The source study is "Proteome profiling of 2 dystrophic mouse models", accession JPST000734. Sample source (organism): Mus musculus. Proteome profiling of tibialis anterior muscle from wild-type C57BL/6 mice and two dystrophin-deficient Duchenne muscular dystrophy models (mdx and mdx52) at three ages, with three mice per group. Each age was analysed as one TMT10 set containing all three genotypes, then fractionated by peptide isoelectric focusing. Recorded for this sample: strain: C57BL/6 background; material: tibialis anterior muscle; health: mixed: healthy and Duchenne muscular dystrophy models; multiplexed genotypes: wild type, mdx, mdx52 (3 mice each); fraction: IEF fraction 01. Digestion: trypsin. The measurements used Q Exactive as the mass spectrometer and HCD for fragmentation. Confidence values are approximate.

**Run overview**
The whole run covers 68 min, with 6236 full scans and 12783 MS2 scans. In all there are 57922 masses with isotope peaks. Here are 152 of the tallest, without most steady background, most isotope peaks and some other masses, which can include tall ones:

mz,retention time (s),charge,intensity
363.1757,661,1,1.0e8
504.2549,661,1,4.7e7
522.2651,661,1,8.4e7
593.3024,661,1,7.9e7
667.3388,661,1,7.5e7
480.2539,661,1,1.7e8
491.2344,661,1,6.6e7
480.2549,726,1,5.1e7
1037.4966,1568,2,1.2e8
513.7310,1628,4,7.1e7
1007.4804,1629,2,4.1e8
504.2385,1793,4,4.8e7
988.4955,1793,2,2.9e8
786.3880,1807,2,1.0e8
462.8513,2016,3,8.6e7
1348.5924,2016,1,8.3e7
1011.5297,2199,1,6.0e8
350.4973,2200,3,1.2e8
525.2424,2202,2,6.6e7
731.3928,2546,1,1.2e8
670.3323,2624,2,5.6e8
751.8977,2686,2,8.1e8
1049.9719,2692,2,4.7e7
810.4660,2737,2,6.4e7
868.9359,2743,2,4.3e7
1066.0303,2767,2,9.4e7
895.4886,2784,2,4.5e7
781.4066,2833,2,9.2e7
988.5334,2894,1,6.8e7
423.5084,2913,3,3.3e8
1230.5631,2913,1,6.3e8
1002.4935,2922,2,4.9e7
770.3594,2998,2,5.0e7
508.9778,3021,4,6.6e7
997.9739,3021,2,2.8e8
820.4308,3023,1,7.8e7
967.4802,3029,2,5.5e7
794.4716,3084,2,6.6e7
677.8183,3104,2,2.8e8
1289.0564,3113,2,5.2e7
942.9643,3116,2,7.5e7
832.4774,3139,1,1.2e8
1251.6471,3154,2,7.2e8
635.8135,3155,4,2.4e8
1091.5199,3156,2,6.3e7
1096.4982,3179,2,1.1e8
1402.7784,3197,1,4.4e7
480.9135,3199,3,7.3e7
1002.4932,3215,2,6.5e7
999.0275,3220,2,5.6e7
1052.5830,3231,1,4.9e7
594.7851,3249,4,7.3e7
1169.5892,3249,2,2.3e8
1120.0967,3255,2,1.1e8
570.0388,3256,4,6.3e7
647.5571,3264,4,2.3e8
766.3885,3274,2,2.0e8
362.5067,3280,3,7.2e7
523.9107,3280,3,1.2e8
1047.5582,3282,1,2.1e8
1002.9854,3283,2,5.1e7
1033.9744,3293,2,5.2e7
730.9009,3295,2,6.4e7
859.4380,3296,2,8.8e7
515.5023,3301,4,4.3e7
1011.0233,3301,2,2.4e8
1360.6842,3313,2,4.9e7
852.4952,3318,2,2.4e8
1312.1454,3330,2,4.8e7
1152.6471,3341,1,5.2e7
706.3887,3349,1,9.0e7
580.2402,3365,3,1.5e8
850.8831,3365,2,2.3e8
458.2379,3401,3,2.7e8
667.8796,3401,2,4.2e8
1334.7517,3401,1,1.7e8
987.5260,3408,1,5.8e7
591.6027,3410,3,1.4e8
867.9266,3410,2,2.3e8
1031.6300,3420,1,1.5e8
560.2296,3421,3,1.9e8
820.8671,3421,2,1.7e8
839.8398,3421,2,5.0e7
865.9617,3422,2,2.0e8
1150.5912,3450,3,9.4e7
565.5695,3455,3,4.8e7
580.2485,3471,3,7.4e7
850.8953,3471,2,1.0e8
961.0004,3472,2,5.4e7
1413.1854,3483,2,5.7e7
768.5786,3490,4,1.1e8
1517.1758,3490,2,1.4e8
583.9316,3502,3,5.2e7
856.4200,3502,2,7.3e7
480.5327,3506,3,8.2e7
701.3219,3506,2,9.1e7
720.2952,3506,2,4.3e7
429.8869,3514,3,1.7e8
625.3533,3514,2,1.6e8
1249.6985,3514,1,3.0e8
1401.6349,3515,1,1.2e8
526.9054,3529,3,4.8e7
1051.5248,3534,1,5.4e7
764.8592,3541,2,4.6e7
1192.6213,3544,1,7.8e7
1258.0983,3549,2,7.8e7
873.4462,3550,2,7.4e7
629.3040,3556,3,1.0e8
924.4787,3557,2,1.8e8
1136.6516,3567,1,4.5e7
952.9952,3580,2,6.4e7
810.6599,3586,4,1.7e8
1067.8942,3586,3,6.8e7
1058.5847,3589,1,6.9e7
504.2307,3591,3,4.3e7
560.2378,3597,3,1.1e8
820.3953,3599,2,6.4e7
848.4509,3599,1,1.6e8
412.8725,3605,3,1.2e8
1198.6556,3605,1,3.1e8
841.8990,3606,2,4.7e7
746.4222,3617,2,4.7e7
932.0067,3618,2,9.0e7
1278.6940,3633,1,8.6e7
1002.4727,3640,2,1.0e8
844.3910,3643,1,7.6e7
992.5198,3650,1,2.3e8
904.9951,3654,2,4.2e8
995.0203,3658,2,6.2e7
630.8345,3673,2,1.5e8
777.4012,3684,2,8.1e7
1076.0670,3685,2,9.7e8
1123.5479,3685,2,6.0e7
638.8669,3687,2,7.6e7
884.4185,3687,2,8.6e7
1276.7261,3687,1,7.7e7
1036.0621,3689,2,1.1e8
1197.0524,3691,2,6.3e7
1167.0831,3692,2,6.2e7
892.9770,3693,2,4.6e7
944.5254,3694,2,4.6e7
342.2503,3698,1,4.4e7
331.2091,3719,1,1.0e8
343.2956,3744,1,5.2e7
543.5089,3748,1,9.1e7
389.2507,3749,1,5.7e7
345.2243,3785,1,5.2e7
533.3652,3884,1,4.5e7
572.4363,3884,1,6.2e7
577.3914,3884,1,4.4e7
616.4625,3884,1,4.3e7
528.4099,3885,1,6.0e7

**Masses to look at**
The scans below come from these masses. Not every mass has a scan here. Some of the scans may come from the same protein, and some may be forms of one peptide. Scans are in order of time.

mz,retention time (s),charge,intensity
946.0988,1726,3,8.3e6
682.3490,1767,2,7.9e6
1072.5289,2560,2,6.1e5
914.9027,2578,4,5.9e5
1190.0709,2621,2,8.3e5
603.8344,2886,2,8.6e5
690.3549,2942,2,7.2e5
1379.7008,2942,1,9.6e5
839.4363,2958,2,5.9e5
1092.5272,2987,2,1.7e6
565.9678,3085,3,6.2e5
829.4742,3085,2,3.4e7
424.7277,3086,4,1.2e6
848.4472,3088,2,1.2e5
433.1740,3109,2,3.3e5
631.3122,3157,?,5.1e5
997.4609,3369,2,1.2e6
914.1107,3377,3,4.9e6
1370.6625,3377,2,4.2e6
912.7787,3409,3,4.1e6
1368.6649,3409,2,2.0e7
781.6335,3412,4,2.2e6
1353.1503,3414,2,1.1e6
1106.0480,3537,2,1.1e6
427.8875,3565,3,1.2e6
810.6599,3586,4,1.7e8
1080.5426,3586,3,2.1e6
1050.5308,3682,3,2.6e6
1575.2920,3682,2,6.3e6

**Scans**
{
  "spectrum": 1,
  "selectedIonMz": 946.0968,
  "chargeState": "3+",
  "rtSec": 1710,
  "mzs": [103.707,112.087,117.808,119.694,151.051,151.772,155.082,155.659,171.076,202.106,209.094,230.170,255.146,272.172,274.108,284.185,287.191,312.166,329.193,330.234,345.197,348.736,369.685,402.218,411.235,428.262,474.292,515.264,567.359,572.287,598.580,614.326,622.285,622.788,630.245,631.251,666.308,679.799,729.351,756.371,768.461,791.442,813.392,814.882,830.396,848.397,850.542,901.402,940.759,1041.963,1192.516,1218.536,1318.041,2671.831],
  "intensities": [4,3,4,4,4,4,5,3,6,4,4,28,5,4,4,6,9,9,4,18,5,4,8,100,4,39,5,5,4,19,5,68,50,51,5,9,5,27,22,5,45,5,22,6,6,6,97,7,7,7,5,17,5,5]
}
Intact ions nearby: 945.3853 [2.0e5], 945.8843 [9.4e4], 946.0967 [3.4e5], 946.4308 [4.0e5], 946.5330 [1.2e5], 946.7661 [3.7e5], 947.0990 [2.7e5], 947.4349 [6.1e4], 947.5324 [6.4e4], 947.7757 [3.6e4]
Peak identities:
y2: 272.172
y3: 329.193
y4: 428.262
y6: 614.326
y7: 729.351
y9: 901.402
y12++: 622.285
y13++: 679.799
b1: 287.191
b2: 402.218
b3: 515.264
b4: 572.287
b6: 756.371
b7: 813.392
y2-NH3: 255.146
y3-NH3: 312.166
y4-NH3: 411.235
GP internal: 155.082
P[+15.9949]G internal: 171.076
imm R-NH3: 112.087
tag ion: 230.170
y12++ iso1: 622.788
Peptide call: [+229.1629]-GDP[+15.9949]GPSGPP[+15.9949]GIP[+15.9949]GDDGERGDDGEVGPR - 0.65; else [+229.1629]-GDP[+15.9949]GPSGP[+15.9949]P[+15.9949]GIPGDDGERGDDGEVGPR - 0.05
The site of the modification is ambiguous.

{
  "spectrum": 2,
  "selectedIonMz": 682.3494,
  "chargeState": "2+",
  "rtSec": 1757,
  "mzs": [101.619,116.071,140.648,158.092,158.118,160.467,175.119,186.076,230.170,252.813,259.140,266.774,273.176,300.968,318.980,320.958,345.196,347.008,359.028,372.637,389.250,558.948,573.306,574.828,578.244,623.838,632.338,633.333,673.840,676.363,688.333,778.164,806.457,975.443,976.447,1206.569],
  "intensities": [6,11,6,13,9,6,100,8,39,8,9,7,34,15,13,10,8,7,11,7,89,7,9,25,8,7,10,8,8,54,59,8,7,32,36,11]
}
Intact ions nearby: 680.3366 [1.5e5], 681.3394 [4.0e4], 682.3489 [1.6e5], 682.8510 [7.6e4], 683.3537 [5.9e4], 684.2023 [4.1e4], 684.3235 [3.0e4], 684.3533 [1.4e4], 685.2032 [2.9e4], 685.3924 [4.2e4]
Peak identities:
y1: 175.119
y3: 389.250
y6: 676.363
b1: 345.196
b2: 573.306
b3: 688.333
b6: 975.443
y1-NH3: 158.092
y2-NH3: 259.140
parent-NH3++: 673.840
tag ion: 230.170
b6 iso1: 976.447
Peptide call: [+229.1629]-DK[+100.0160]DATDLTR - 0.90

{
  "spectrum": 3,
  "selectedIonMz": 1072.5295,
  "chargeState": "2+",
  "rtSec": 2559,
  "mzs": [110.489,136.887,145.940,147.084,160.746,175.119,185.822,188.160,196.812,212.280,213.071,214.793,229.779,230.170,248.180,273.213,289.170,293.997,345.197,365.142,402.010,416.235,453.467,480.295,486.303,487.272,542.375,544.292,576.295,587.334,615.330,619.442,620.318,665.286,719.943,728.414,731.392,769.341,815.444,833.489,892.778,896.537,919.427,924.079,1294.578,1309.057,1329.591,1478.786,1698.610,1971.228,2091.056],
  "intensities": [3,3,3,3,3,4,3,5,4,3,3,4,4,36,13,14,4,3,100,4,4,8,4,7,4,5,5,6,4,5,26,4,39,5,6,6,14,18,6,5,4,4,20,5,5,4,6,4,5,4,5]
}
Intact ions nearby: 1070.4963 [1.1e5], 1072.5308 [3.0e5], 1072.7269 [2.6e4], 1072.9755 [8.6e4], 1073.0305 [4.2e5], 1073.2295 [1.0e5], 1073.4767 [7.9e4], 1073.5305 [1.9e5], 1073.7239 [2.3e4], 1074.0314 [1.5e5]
Peak identities:
y1: 175.119
y5: 620.318
y8: 919.427
b1: 345.197
b2: 416.235
b3: 487.272
b4: 544.292
b5: 615.330
b6: 728.414
b7: 815.444
a5: 587.334
tag ion: 230.170
Peptide call: [+229.1629]-N[+0.9840]AAGAISPPSEPSDAITC[+57.0215]R - 0.99

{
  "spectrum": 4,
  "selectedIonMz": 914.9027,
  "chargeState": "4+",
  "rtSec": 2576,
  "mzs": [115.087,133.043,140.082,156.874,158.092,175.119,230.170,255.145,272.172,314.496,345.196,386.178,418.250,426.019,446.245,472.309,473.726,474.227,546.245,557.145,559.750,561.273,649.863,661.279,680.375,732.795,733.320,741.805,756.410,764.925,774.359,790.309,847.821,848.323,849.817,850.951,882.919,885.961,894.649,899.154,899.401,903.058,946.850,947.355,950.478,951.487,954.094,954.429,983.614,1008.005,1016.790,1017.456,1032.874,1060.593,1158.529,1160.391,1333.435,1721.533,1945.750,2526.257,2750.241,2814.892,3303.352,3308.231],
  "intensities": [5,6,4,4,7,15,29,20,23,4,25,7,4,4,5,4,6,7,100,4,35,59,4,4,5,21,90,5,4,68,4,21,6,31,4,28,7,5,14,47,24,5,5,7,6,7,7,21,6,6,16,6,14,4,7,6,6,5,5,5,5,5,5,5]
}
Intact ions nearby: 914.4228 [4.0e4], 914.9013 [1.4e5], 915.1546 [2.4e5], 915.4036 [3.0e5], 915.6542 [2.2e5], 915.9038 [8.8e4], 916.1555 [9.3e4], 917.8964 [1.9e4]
Peak identities:
y1: 175.119
y2: 272.172
y4: 546.245
y5: 661.279
y6: 774.359
y11++: 764.925
y13++: 850.951
b1: 345.196
b2: 446.245
b3: 561.273
b5: 733.320
b7++: 473.726
b9++: 559.750
b12++: 732.795
b13++: 790.309
b14++: 847.821
y1-NH3: 158.092
y2-NH3: 255.145
y11-NH3++: 756.410
a2: 418.250
GDGR internal: 386.178
K[+229.1629]N internal: 472.309
imm C(cam): 133.043
tag ion: 230.170
b7++ iso1: 474.227
Peptide call: [+229.1629]-DTDGDGRGDAC[+57.0215]DDDM[+15.9949]DGDGIK[+229.1629]NILDNC[+57.0215]PR - 0.99

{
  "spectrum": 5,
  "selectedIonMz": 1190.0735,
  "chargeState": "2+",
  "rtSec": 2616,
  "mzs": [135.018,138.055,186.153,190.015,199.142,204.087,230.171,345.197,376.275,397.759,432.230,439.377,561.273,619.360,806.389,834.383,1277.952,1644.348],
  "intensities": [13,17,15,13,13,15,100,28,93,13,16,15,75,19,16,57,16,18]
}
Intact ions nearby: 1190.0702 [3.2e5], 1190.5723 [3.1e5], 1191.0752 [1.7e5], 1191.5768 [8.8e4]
Peak identities:
y1: 376.275
y3: 619.360
b1: 345.197
b2: 432.230
b3: 561.273
b5: 834.383
a5: 806.389
tag ion: 230.171
Peptide call: [+229.1629]-DSEWSLGESPAGGEEQDK[+229.1629] - 0.90

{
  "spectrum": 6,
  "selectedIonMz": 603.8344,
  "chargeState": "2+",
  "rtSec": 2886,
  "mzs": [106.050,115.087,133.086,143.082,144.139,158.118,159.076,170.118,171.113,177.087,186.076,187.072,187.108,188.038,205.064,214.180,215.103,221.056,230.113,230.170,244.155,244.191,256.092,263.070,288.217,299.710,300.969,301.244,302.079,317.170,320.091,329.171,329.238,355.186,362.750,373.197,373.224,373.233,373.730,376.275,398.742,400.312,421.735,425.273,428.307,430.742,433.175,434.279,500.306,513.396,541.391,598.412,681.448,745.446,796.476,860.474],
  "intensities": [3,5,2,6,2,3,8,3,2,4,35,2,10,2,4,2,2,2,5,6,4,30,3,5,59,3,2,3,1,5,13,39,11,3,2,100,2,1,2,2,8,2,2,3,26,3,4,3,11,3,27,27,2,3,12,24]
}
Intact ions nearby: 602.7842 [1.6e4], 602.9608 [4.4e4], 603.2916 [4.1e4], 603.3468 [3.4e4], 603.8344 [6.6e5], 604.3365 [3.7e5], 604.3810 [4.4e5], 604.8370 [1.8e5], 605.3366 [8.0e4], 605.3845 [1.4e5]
Peak identities:
y1: 106.050
y2: 177.087
b1: 329.238
b2: 428.307
b3: 541.391
b4: 598.412
b5: 745.446
b6: 860.474
y2-H2O: 159.076
y3-H2O: 230.113
b5-CH4SO: 681.448
b6-CH4SO: 796.476
a1: 301.244
a2: 400.312
a3: 513.396
GM[+15.9949]D internal: 320.091
IGM[+15.9949]D internal: 433.175
tag ion: 230.170
Peptide call: [+229.1629]-VVIGM[+15.9949]DVAAS - 0.99

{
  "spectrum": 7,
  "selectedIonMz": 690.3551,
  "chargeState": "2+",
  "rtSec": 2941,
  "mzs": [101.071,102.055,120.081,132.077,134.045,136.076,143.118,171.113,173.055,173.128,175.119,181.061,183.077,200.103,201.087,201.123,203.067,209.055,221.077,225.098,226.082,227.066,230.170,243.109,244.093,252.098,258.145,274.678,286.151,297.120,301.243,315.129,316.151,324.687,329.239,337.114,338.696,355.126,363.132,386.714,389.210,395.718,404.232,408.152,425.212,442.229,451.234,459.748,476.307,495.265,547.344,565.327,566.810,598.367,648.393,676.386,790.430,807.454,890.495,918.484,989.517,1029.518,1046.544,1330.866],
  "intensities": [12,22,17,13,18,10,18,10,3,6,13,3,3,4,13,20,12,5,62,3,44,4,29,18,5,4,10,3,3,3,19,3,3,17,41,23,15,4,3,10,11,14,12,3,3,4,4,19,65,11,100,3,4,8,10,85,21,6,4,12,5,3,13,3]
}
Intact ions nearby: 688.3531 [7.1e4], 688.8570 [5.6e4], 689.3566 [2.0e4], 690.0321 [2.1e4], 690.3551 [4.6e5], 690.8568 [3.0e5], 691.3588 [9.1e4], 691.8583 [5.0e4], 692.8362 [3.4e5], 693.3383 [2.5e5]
Peak identities:
y1: 134.045
y2: 221.077
b1: 329.239
b2: 476.307
b3: 547.344
b4: 676.386
b5: 790.430
b6: 918.484
b7: 989.517
b8: 1046.544
y2-H2O: 203.067
y3-H2O: 316.151
b8-NH3: 1029.518
a1: 301.243
a4: 648.393
a6: 890.495
GL-CO internal: 143.118
GL internal: 171.113
LS-CO internal: 173.128
AE-H2O internal: 183.077
QA internal: 200.103
AE internal: 201.087
LS internal: 201.123
EN-H2O internal: 226.082
NQ internal: 243.109
EN internal: 244.093
GLS internal: 258.145
AEN-H2O internal: 297.120
AEN internal: 315.129
imm Q: 101.071
imm E: 102.055
imm F: 120.081
tag ion: 230.170
Peptide call: [+229.1629]-VFAENQAGLSD - 0.99

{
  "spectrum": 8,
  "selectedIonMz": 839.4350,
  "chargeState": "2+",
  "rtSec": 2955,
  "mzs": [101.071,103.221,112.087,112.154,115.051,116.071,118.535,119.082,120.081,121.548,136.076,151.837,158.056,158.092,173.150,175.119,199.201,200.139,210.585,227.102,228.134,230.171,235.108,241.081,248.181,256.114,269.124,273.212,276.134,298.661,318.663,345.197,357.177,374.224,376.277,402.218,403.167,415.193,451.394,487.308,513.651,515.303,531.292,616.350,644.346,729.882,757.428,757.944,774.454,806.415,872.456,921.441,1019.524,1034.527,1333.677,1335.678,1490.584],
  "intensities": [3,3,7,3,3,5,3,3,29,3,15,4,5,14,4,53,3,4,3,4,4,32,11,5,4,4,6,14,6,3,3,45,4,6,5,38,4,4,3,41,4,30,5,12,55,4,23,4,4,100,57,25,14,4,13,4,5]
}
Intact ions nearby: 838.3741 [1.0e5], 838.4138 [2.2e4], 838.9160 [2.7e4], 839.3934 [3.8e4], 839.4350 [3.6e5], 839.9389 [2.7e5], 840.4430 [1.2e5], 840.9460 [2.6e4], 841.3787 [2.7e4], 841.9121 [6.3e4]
Peak identities:
y1: 175.119
y4: 531.292
y6: 806.415
y7: 921.441
y8: 1034.527
y11: 1333.677
b1: 345.197
b2: 402.218
b3: 515.303
b4: 644.346
b5: 757.428
b6: 872.456
b7: 1019.524
y1-NH3: 158.092
y3-NH3: 415.193
a2: 374.224
a3: 487.308
a4: 616.350
QV-CO internal: 200.139
QV internal: 228.134
FQ internal: 276.134
VQE internal: 357.177
imm Q: 101.071
imm R-NH3: 112.087
imm F: 120.081
tag ion: 230.171
Peptide call: [+229.1629]-DGIEIN[+0.9840]FQVQER - 0.99

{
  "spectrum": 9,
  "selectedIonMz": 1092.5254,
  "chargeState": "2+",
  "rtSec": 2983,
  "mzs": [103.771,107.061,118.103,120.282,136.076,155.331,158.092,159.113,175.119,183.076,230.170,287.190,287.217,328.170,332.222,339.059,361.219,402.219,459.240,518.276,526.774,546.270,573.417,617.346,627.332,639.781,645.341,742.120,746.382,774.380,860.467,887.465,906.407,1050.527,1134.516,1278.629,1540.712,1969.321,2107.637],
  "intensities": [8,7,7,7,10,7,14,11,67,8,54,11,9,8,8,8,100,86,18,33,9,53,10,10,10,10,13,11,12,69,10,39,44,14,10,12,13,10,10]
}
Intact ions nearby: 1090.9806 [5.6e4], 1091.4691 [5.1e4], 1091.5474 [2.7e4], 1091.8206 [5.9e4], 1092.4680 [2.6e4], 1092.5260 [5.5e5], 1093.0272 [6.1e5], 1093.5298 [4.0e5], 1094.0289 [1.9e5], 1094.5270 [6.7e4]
Peak identities:
y1: 175.119
y3: 361.219
y7: 746.382
y8: 906.407
y10: 1134.516
b1: 287.190
b2: 402.219
b3: 459.240
b4: 546.270
b5: 645.341
b6: 774.380
b7: 887.465
b8: 1050.527
b10: 1278.629
y1-NH3: 158.092
b5-H2O: 627.332
a4: 518.276
a5: 617.346
imm Y: 136.076
tag ion: 230.170
Peptide call: [+229.1629]-GDGSVELYLDC[+57.0215]AQADSVR - 0.99

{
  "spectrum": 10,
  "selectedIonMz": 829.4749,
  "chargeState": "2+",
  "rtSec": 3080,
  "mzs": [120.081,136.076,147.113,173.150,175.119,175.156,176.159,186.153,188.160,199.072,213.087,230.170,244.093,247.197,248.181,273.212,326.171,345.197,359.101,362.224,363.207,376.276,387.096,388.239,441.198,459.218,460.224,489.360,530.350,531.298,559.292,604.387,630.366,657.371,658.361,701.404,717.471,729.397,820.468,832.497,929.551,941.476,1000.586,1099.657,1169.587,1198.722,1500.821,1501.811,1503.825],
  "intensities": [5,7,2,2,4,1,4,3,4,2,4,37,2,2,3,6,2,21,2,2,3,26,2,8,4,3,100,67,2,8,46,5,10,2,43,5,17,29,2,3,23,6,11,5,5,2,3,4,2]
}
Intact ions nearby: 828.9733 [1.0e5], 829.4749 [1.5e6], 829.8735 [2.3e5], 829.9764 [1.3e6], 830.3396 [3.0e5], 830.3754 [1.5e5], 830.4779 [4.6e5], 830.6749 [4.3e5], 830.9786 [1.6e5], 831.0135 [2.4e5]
Peak identities:
y1: 376.276
y2: 489.360
y3: 604.387
y4: 717.471
y5: 832.497
y6: 929.551
y7: 1000.586
y8: 1099.657
y9: 1198.722
b1: 345.197
b2: 460.224
b3: 559.292
b4: 658.361
b5: 729.397
b7: 941.476
b9: 1169.587
a3: 531.298
a4: 630.366
a5: 701.404
parent-H2O++: 820.468
PD internal: 213.087
PDL internal: 326.171
PDLD internal: 441.198
tag ion: 230.170
Peptide call: [+229.1629]-DDVVAPDLDLK[+229.1629] - 0.99

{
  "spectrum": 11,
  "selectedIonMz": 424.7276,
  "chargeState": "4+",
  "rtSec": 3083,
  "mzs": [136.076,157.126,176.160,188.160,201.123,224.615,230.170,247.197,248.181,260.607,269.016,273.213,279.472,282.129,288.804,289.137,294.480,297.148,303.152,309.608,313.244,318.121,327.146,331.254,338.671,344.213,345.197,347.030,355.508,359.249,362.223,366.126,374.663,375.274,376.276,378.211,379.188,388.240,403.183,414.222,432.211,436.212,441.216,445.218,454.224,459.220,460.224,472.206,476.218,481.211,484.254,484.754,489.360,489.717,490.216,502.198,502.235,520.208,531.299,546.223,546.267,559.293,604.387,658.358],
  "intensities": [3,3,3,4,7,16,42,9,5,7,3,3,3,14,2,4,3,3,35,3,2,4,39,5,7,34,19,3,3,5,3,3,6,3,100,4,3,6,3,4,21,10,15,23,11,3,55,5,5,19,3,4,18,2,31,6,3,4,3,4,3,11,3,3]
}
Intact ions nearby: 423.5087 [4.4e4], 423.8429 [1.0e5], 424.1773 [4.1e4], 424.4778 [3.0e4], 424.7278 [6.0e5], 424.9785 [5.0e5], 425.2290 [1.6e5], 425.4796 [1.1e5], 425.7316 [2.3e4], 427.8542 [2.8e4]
Compared with scan 10, the neutral mass is about 37.95 Da heavier. The peaks in common include that scan's b1, b2, b3, b4, y1, y2 and y3.
Peak identities:
y1: 376.276
y2: 489.360
y3: 604.387
y6++: 484.254
b1: 345.197
b2: 460.224
b3: 559.293
b4: 658.358
y1-NH3: 359.249
a3: 531.299
tag ion: 230.170
Peptide call: [+229.1629]-DDVVAPDLDLK[+229.1629] plus a calcium ion in place of two protons (+37.947 Da), site not determined - 0.90

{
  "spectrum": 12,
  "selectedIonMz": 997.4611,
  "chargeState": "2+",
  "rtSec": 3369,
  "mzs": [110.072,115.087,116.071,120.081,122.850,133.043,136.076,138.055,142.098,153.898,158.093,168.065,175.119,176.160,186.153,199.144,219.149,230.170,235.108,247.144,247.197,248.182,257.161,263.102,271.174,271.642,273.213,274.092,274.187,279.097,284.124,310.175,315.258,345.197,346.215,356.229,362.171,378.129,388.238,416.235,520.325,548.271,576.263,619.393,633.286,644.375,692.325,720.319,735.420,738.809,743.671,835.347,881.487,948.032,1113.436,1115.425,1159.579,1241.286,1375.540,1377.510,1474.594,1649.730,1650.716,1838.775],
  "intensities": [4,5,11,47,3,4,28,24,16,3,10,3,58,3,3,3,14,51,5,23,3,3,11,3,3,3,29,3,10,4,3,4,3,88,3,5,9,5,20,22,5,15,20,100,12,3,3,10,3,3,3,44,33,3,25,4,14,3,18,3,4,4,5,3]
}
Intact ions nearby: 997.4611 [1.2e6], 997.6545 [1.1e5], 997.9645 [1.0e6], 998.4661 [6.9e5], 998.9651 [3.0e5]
Peak identities:
y1: 175.119
y2: 274.187
y4: 520.325
y5: 619.393
y7: 881.487
y9: 1159.579
y14: 1649.730
b1: 345.197
b2: 416.235
b3: 576.263
b4: 633.286
b5: 720.319
b6: 835.347
b8: 1113.436
b10: 1375.540
b11: 1474.594
y1-NH3: 158.093
y2-NH3: 257.161
y3-NH3: 356.229
a2: 388.238
a3: 548.271
a5: 692.325
VV internal: 199.144
VF-CO internal: 219.149
DF-CO internal: 235.108
VF internal: 247.144
DF internal: 263.102
DY internal: 279.097
VFV internal: 346.215
FDV internal: 362.171
DFD internal: 378.129
imm F: 120.081
imm C(cam): 133.043
imm Y: 136.076
tag ion: 230.170
Peptide call: [+229.1629]-N[+0.9840]AC[+57.0215]GSDYDFDVFVVR - 0.99

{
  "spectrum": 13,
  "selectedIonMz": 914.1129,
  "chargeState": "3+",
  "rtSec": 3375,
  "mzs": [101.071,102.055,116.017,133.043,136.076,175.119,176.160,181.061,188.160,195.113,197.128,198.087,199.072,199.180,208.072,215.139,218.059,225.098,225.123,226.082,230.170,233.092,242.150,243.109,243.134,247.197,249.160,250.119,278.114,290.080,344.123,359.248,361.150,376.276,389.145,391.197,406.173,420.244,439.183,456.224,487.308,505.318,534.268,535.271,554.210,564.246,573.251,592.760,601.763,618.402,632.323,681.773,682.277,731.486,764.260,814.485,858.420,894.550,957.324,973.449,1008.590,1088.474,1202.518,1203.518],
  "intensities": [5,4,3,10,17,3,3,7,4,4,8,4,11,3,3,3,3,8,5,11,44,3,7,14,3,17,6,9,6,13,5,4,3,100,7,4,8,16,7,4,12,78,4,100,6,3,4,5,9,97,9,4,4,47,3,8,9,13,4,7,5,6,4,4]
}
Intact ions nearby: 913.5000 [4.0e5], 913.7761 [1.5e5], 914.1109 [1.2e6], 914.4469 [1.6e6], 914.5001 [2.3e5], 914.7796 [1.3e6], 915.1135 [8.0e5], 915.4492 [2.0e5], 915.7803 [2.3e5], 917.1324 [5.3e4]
Peak identities:
y1: 376.276
y2: 505.318
y3: 618.402
y4: 731.486
y5: 894.550
y6: 1008.590
b1: 420.244
b2: 535.271
b3: 632.323
b5: 858.420
b6: 973.449
b7: 1088.474
b9: 1202.518
y1-NH3: 359.248
y2-H2O: 487.308
PP internal: 195.113
EI-CO internal: 215.139
GC[+57.0215] internal: 218.059
EI-H2O internal: 225.123
IQ internal: 242.150
QN internal: 243.109
EI internal: 243.134
NY-CO internal: 250.119
NY internal: 278.114
C[+57.0215]E internal: 290.080
NYI internal: 391.197
QNY internal: 406.173
DPPE internal: 439.183
PPEDD internal: 554.210
imm Q: 101.071
imm E: 102.055
imm C(cam): 133.043
imm Y: 136.076
tag ion: 230.170
b9 iso1: 1203.518
Peptide call: [+229.1629]-W[+3.9949]DPPEDDGGC[+57.0215]EIQNYILEK[+229.1629] - 0.90

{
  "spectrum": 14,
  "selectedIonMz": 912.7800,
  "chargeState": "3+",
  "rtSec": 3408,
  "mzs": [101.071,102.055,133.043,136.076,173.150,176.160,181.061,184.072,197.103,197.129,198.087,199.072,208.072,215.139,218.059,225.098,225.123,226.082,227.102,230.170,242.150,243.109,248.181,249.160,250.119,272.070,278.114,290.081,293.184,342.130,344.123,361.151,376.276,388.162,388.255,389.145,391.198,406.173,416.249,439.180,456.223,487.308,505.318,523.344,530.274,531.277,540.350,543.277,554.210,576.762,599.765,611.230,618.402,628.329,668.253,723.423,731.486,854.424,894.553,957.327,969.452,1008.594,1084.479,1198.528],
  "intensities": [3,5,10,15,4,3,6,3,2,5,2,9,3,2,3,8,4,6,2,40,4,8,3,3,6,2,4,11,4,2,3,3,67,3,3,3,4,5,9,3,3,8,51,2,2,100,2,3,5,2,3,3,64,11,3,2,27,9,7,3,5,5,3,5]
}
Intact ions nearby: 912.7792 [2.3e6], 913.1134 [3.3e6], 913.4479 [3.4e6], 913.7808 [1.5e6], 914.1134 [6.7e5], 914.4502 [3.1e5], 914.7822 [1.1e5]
Compared with scan 13, the neutral mass is about 4.00 Da lighter. Shared peaks include scan 13's y1, y2, y3, y4, y5 and y6. Moved by the same mass: that scan's b1 to 416.249, b2 to 531.277, b3 to 628.329, b5 to 854.424, b6 to 969.452.
Peak identities:
y1: 376.276
y2: 505.318
y3: 618.402
y4: 731.486
y5: 894.553
y6: 1008.594
b1: 416.249
b2: 531.277
b3: 628.329
b5: 854.424
b6: 969.452
b7: 1084.479
b9: 1198.528
y2-H2O: 487.308
a1: 388.255
GC[+57.0215] internal: 218.059
PE internal: 227.102
IQ internal: 242.150
QN internal: 243.109
NY-CO internal: 250.119
C[+57.0215]E-H2O internal: 272.070
NY internal: 278.114
C[+57.0215]E internal: 290.081
PED internal: 342.130
NYI internal: 391.198
QNY internal: 406.173
DPPE internal: 439.180
PPEDD internal: 554.210
PPEDDG internal: 611.230
imm Q: 101.071
imm E: 102.055
imm C(cam): 133.043
imm Y: 136.076
tag ion: 230.170
Peptide call: [+229.1629]-WDPPEDDGGC[+57.0215]EIQNYILEK[+229.1629] - 0.99

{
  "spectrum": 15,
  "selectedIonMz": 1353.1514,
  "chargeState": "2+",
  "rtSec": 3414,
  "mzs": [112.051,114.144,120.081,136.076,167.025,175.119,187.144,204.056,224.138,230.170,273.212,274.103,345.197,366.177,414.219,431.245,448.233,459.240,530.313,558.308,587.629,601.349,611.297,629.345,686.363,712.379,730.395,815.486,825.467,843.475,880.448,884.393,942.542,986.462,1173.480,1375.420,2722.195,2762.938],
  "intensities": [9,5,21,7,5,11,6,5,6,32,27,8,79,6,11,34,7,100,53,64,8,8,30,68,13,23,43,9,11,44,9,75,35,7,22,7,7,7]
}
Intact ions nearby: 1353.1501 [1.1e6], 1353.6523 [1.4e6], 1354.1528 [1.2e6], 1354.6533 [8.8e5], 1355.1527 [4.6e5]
Peak identities:
y1: 175.119
y3: 448.233
y4: 611.297
y7: 884.393
y10: 1173.480
b1: 345.197
b2: 459.240
b3: 558.308
b4: 629.345
b5: 730.395
b6: 843.475
b7: 942.542
b5-H2O: 712.379
b6-H2O: 825.467
a2: 431.245
a3: 530.313
a4: 601.349
a6: 815.486
SGE internal: 274.103
imm F: 120.081
imm Y: 136.076
tag ion: 230.170
Peptide call: [+229.1629]-N[+0.9840]NVATLVFTQVDSSDSGEYIC[+57.0215]R - 0.95

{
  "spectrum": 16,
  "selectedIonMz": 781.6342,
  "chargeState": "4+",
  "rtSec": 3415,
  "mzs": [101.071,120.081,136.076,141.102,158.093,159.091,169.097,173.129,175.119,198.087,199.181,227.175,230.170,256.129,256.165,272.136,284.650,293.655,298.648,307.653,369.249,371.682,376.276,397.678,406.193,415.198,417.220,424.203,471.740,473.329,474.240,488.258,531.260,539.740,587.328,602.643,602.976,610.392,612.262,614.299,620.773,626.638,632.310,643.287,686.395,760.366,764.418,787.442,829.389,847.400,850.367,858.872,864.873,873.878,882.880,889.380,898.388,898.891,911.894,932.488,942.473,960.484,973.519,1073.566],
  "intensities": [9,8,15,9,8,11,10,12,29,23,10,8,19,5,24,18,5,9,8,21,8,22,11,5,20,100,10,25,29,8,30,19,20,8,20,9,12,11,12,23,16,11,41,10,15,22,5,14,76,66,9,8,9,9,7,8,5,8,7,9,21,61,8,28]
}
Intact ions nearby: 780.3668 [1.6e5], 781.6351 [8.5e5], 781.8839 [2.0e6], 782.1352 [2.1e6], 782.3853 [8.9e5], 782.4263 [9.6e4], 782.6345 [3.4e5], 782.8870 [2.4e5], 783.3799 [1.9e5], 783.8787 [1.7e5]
Peak identities:
y1: 175.119
y3: 417.220
y4: 488.258
y5: 587.328
y6: 686.395
y7: 787.442
y8: 973.519
b2: 474.240
b3: 531.260
b4: 632.310
b5: 760.366
b6: 847.400
b7: 960.484
b8: 1073.566
y1-NH3: 158.093
y2-NH3: 272.136
b4-H2O: 614.299
b6-H2O: 829.389
b7-H2O: 942.473
a7: 932.488
PA-CO internal: 141.102
PA internal: 169.097
LI-CO internal: 199.181
LI internal: 227.175
PAS internal: 256.129
imm Q: 101.071
imm W: 159.091
tag ion: 230.170
Peptide call: [+229.1629]-EDGTQSLIIVPASPSDSGEWTVVAQNR with a calcium ion in place of two protons (+37.947 Da); the site is not settled - 0.90

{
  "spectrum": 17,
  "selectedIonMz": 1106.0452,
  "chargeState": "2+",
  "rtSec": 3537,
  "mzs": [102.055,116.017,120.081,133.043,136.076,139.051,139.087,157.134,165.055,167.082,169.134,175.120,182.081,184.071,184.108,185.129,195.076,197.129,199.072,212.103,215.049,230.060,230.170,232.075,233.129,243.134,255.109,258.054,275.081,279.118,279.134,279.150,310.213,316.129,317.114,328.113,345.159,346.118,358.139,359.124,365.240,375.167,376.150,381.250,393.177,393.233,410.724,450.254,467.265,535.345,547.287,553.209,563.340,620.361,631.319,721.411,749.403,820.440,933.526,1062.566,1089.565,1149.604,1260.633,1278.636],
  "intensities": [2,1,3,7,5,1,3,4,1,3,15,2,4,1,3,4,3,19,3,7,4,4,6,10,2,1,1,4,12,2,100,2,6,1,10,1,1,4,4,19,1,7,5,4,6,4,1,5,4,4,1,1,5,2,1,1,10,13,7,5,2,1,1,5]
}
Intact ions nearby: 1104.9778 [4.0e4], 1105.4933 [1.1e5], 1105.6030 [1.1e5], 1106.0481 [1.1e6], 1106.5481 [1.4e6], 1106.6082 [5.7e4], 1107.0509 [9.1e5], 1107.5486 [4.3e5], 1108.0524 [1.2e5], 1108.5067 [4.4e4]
Peak identities:
y1: 182.081
y2: 279.134
y3: 393.177
y4: 553.209
b1: 393.233
b2: 450.254
b3: 563.340
b4: 620.361
b5: 749.403
b6: 820.440
b7: 933.526
b8: 1062.566
b9: 1149.604
b10: 1278.636
y3-H2O: 375.167
y3-NH3: 376.150
b10-H2O: 1260.633
a1: 365.240
a3: 535.345
a5: 721.411
AL-CO internal: 157.134
PV-CO internal: 169.134
NP-CO internal: 184.108
AL internal: 185.129
PV internal: 197.129
NP internal: 212.103
AC[+57.0215] internal: 232.075
LE internal: 243.134
C[+57.0215]N internal: 275.081
PVI internal: 310.213
IAC[+57.0215] internal: 345.159
AC[+57.0215]N internal: 346.118
PVIA internal: 381.250
imm E: 102.055
imm C(cam): 133.043
imm Y: 136.076
tag ion: 230.170
Peptide call: [+229.1629]-YGIGEALESEPVIAC[+57.0215]NPY - 0.99

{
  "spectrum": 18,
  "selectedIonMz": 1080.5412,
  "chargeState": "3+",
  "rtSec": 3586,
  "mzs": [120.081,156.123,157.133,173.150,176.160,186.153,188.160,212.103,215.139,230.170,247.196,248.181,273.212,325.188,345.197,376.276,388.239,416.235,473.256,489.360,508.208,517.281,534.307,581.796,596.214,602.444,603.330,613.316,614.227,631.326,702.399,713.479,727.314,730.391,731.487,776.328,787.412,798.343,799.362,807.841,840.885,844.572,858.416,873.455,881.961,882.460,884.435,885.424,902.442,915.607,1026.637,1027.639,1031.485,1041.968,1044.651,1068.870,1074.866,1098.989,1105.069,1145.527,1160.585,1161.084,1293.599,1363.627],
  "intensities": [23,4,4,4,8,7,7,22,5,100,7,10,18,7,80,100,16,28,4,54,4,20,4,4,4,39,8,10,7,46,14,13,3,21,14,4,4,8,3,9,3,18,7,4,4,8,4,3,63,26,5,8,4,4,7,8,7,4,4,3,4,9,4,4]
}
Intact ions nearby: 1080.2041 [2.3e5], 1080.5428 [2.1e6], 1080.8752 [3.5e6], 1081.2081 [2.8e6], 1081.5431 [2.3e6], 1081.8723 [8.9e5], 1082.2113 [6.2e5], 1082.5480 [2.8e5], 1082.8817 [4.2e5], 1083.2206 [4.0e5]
Peak identities:
y1: 376.276
y2: 489.360
y3: 602.444
y4: 731.487
y5: 844.572
y6: 915.607
y7: 1044.651
y18++: 1105.069
b1: 345.197
b2: 416.235
b3: 517.281
b4: 631.326
b5: 730.391
b6: 787.412
b7: 902.442
b8: 1031.485
b10: 1145.527
b12: 1363.627
y4-H2O: 713.479
y7-H2O: 1026.637
y13-NH3++: 881.961
y19-H2O++: 1160.585
y19-NH3++: 1161.084
b4-H2O: 613.316
b7-H2O: 884.435
a2: 388.239
a4: 603.330
a5: 702.399
parent-NH3+++: 1074.866
PN internal: 212.103
PNI internal: 325.188
NILE[+37.9469] internal: 508.208
imm F: 120.081
tag ion: 230.170
y13-NH3++ iso1: 882.460
Peptide call: [+229.1629]-DATNVGDEGGFAPNILENNEALELLK[+229.1629] plus a calcium ion in place of two protons (+37.947 Da), site not determined - 0.90

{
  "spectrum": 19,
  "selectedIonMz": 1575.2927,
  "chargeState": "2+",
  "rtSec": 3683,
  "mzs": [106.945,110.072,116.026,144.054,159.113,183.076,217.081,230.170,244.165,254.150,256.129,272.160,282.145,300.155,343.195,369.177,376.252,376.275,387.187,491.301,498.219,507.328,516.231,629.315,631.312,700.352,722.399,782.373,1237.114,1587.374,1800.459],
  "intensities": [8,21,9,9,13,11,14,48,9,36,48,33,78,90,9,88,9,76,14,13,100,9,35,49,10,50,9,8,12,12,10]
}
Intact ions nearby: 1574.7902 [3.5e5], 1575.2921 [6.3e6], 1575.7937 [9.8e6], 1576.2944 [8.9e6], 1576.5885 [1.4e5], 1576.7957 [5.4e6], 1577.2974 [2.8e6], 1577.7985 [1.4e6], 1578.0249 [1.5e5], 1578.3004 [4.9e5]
Peak identities:
y1: 376.275
y2: 491.301
b3: 300.155
b4: 387.187
b5: 516.231
b6: 629.315
b7: 700.352
b2-H2O: 183.076
b3-H2O: 282.145
b4-H2O: 369.177
b5-H2O: 498.219
a3: 272.160
SE internal: 217.081
imm H: 110.072
tag ion: 230.170
Peptide call: [+42.0106]-ASVSELAC[+57.0215]IYSALILHDDEVTVTEDK[+229.1629] - 0.90

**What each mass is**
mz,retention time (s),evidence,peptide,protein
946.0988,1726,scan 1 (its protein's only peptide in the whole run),[+229.1629]-GDP[+15.9949]GPSGPP[+15.9949]GIP[+15.9949]GDDGERGDDGEVGPR (uncertain),"Col5a1, if the peptide is right (rests on one peptide)"
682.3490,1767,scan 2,[+229.1629]-DK[+100.0160]DATDLTR,Ttn
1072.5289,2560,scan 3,[+229.1629]-N[+0.9840]AAGAISPPSEPSDAITC[+57.0215]R,Ttn
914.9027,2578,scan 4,[+229.1629]-DTDGDGRGDAC[+57.0215]DDDM[+15.9949]DGDGIK[+229.1629]NILDNC[+57.0215]PR,Thbs4
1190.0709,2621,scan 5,[+229.1629]-DSEWSLGESPAGGEEQDK[+229.1629],a variant or close relative of Mybpc1
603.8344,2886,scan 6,[+229.1629]-VVIGM[+15.9949]DVAAS,Eno3 (or a close relative)
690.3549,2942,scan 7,[+229.1629]-VFAENQAGLSD,Ttn
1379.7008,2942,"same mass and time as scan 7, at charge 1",[+229.1629]-VFAENQAGLSD,Ttn
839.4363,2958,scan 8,[+229.1629]-DGIEIN[+0.9840]FQVQER,Ttn
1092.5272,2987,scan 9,[+229.1629]-GDGSVELYLDC[+57.0215]AQADSVR,Thbs4
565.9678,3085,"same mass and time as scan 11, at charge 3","[+229.1629]-DDVVAPDLDLK[+229.1629] plus a calcium ion in place of two protons (+37.947 Da), site not determined",Ttn
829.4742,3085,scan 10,[+229.1629]-DDVVAPDLDLK[+229.1629],Ttn
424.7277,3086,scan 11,[+229.1629]-DDVVAPDLDLK[+229.1629] + a calcium ion in place of two protons (+37.947 Da) (site open),Ttn
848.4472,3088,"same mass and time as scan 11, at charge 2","[+229.1629]-DDVVAPDLDLK[+229.1629], carrying a calcium ion in place of two protons (+37.947 Da) at an undetermined site",Ttn
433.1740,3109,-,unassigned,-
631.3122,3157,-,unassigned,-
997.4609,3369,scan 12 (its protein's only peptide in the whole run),[+229.1629]-N[+0.9840]AC[+57.0215]GSDYDFDVFVVR,Ndufv1 (rests on one peptide)
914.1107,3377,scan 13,[+229.1629]-W[+3.9949]DPPEDDGGC[+57.0215]EIQNYILEK[+229.1629],Ttn
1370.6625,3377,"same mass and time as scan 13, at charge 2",[+229.1629]-W[+3.9949]DPPEDDGGC[+57.0215]EIQNYILEK[+229.1629],Ttn
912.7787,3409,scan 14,[+229.1629]-WDPPEDDGGC[+57.0215]EIQNYILEK[+229.1629],Ttn
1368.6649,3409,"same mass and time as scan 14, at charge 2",[+229.1629]-WDPPEDDGGC[+57.0215]EIQNYILEK[+229.1629],Ttn
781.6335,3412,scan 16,[+229.1629]-EDGTQSLIIVPASPSDSGEWTVVAQNR with a calcium ion in place of two protons (+37.947 Da) (unlocalised),Ttn
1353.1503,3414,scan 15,[+229.1629]-N[+0.9840]NVATLVFTQVDSSDSGEYIC[+57.0215]R,Ttn
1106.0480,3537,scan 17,[+229.1629]-YGIGEALESEPVIAC[+57.0215]NPY,Ttn
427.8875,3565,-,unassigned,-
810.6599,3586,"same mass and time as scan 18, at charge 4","[+229.1629]-DATNVGDEGGFAPNILENNEALELLK[+229.1629], carrying a calcium ion in place of two protons (+37.947 Da) at an undetermined site",Eno3
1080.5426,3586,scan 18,"[+229.1629]-DATNVGDEGGFAPNILENNEALELLK[+229.1629] plus a calcium ion in place of two protons (+37.947 Da), site not determined",Eno3
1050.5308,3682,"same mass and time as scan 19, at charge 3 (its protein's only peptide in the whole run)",[+42.0106]-ASVSELAC[+57.0215]IYSALILHDDEVTVTEDK[+229.1629],Rplp1 (rests on one peptide)
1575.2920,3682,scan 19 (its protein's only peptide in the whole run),[+42.0106]-ASVSELAC[+57.0215]IYSALILHDDEVTVTEDK[+229.1629],Rplp1 (rests on one peptide)

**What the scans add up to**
- Scans 2, 3, 7, 8, 10, 11, 13, 14, 15, 16 and 17: 9 peptides of Titin (Ttn, A2ASS6). These scans cover residues 1515-1541, 3188-3199, 8901-8922, 20027-20035, 20106-20124, 21764-21774, 23224-23242, 26671-26688 and 28236-28246 of its 35213 residues.
- Scans 4 and 9: 2 peptides of Thrombospondin-4 (Thbs4, Q9Z1T2). These scans cover residues 139-156 and 558-586 of its 963 residues.
- Scans 6 and 18: 2 peptides of Beta-enolase (Eno3, P21550). These scans cover residues 203-228 and 240-249 of its 434 residues. 1 of the peptides could also come from a close relative.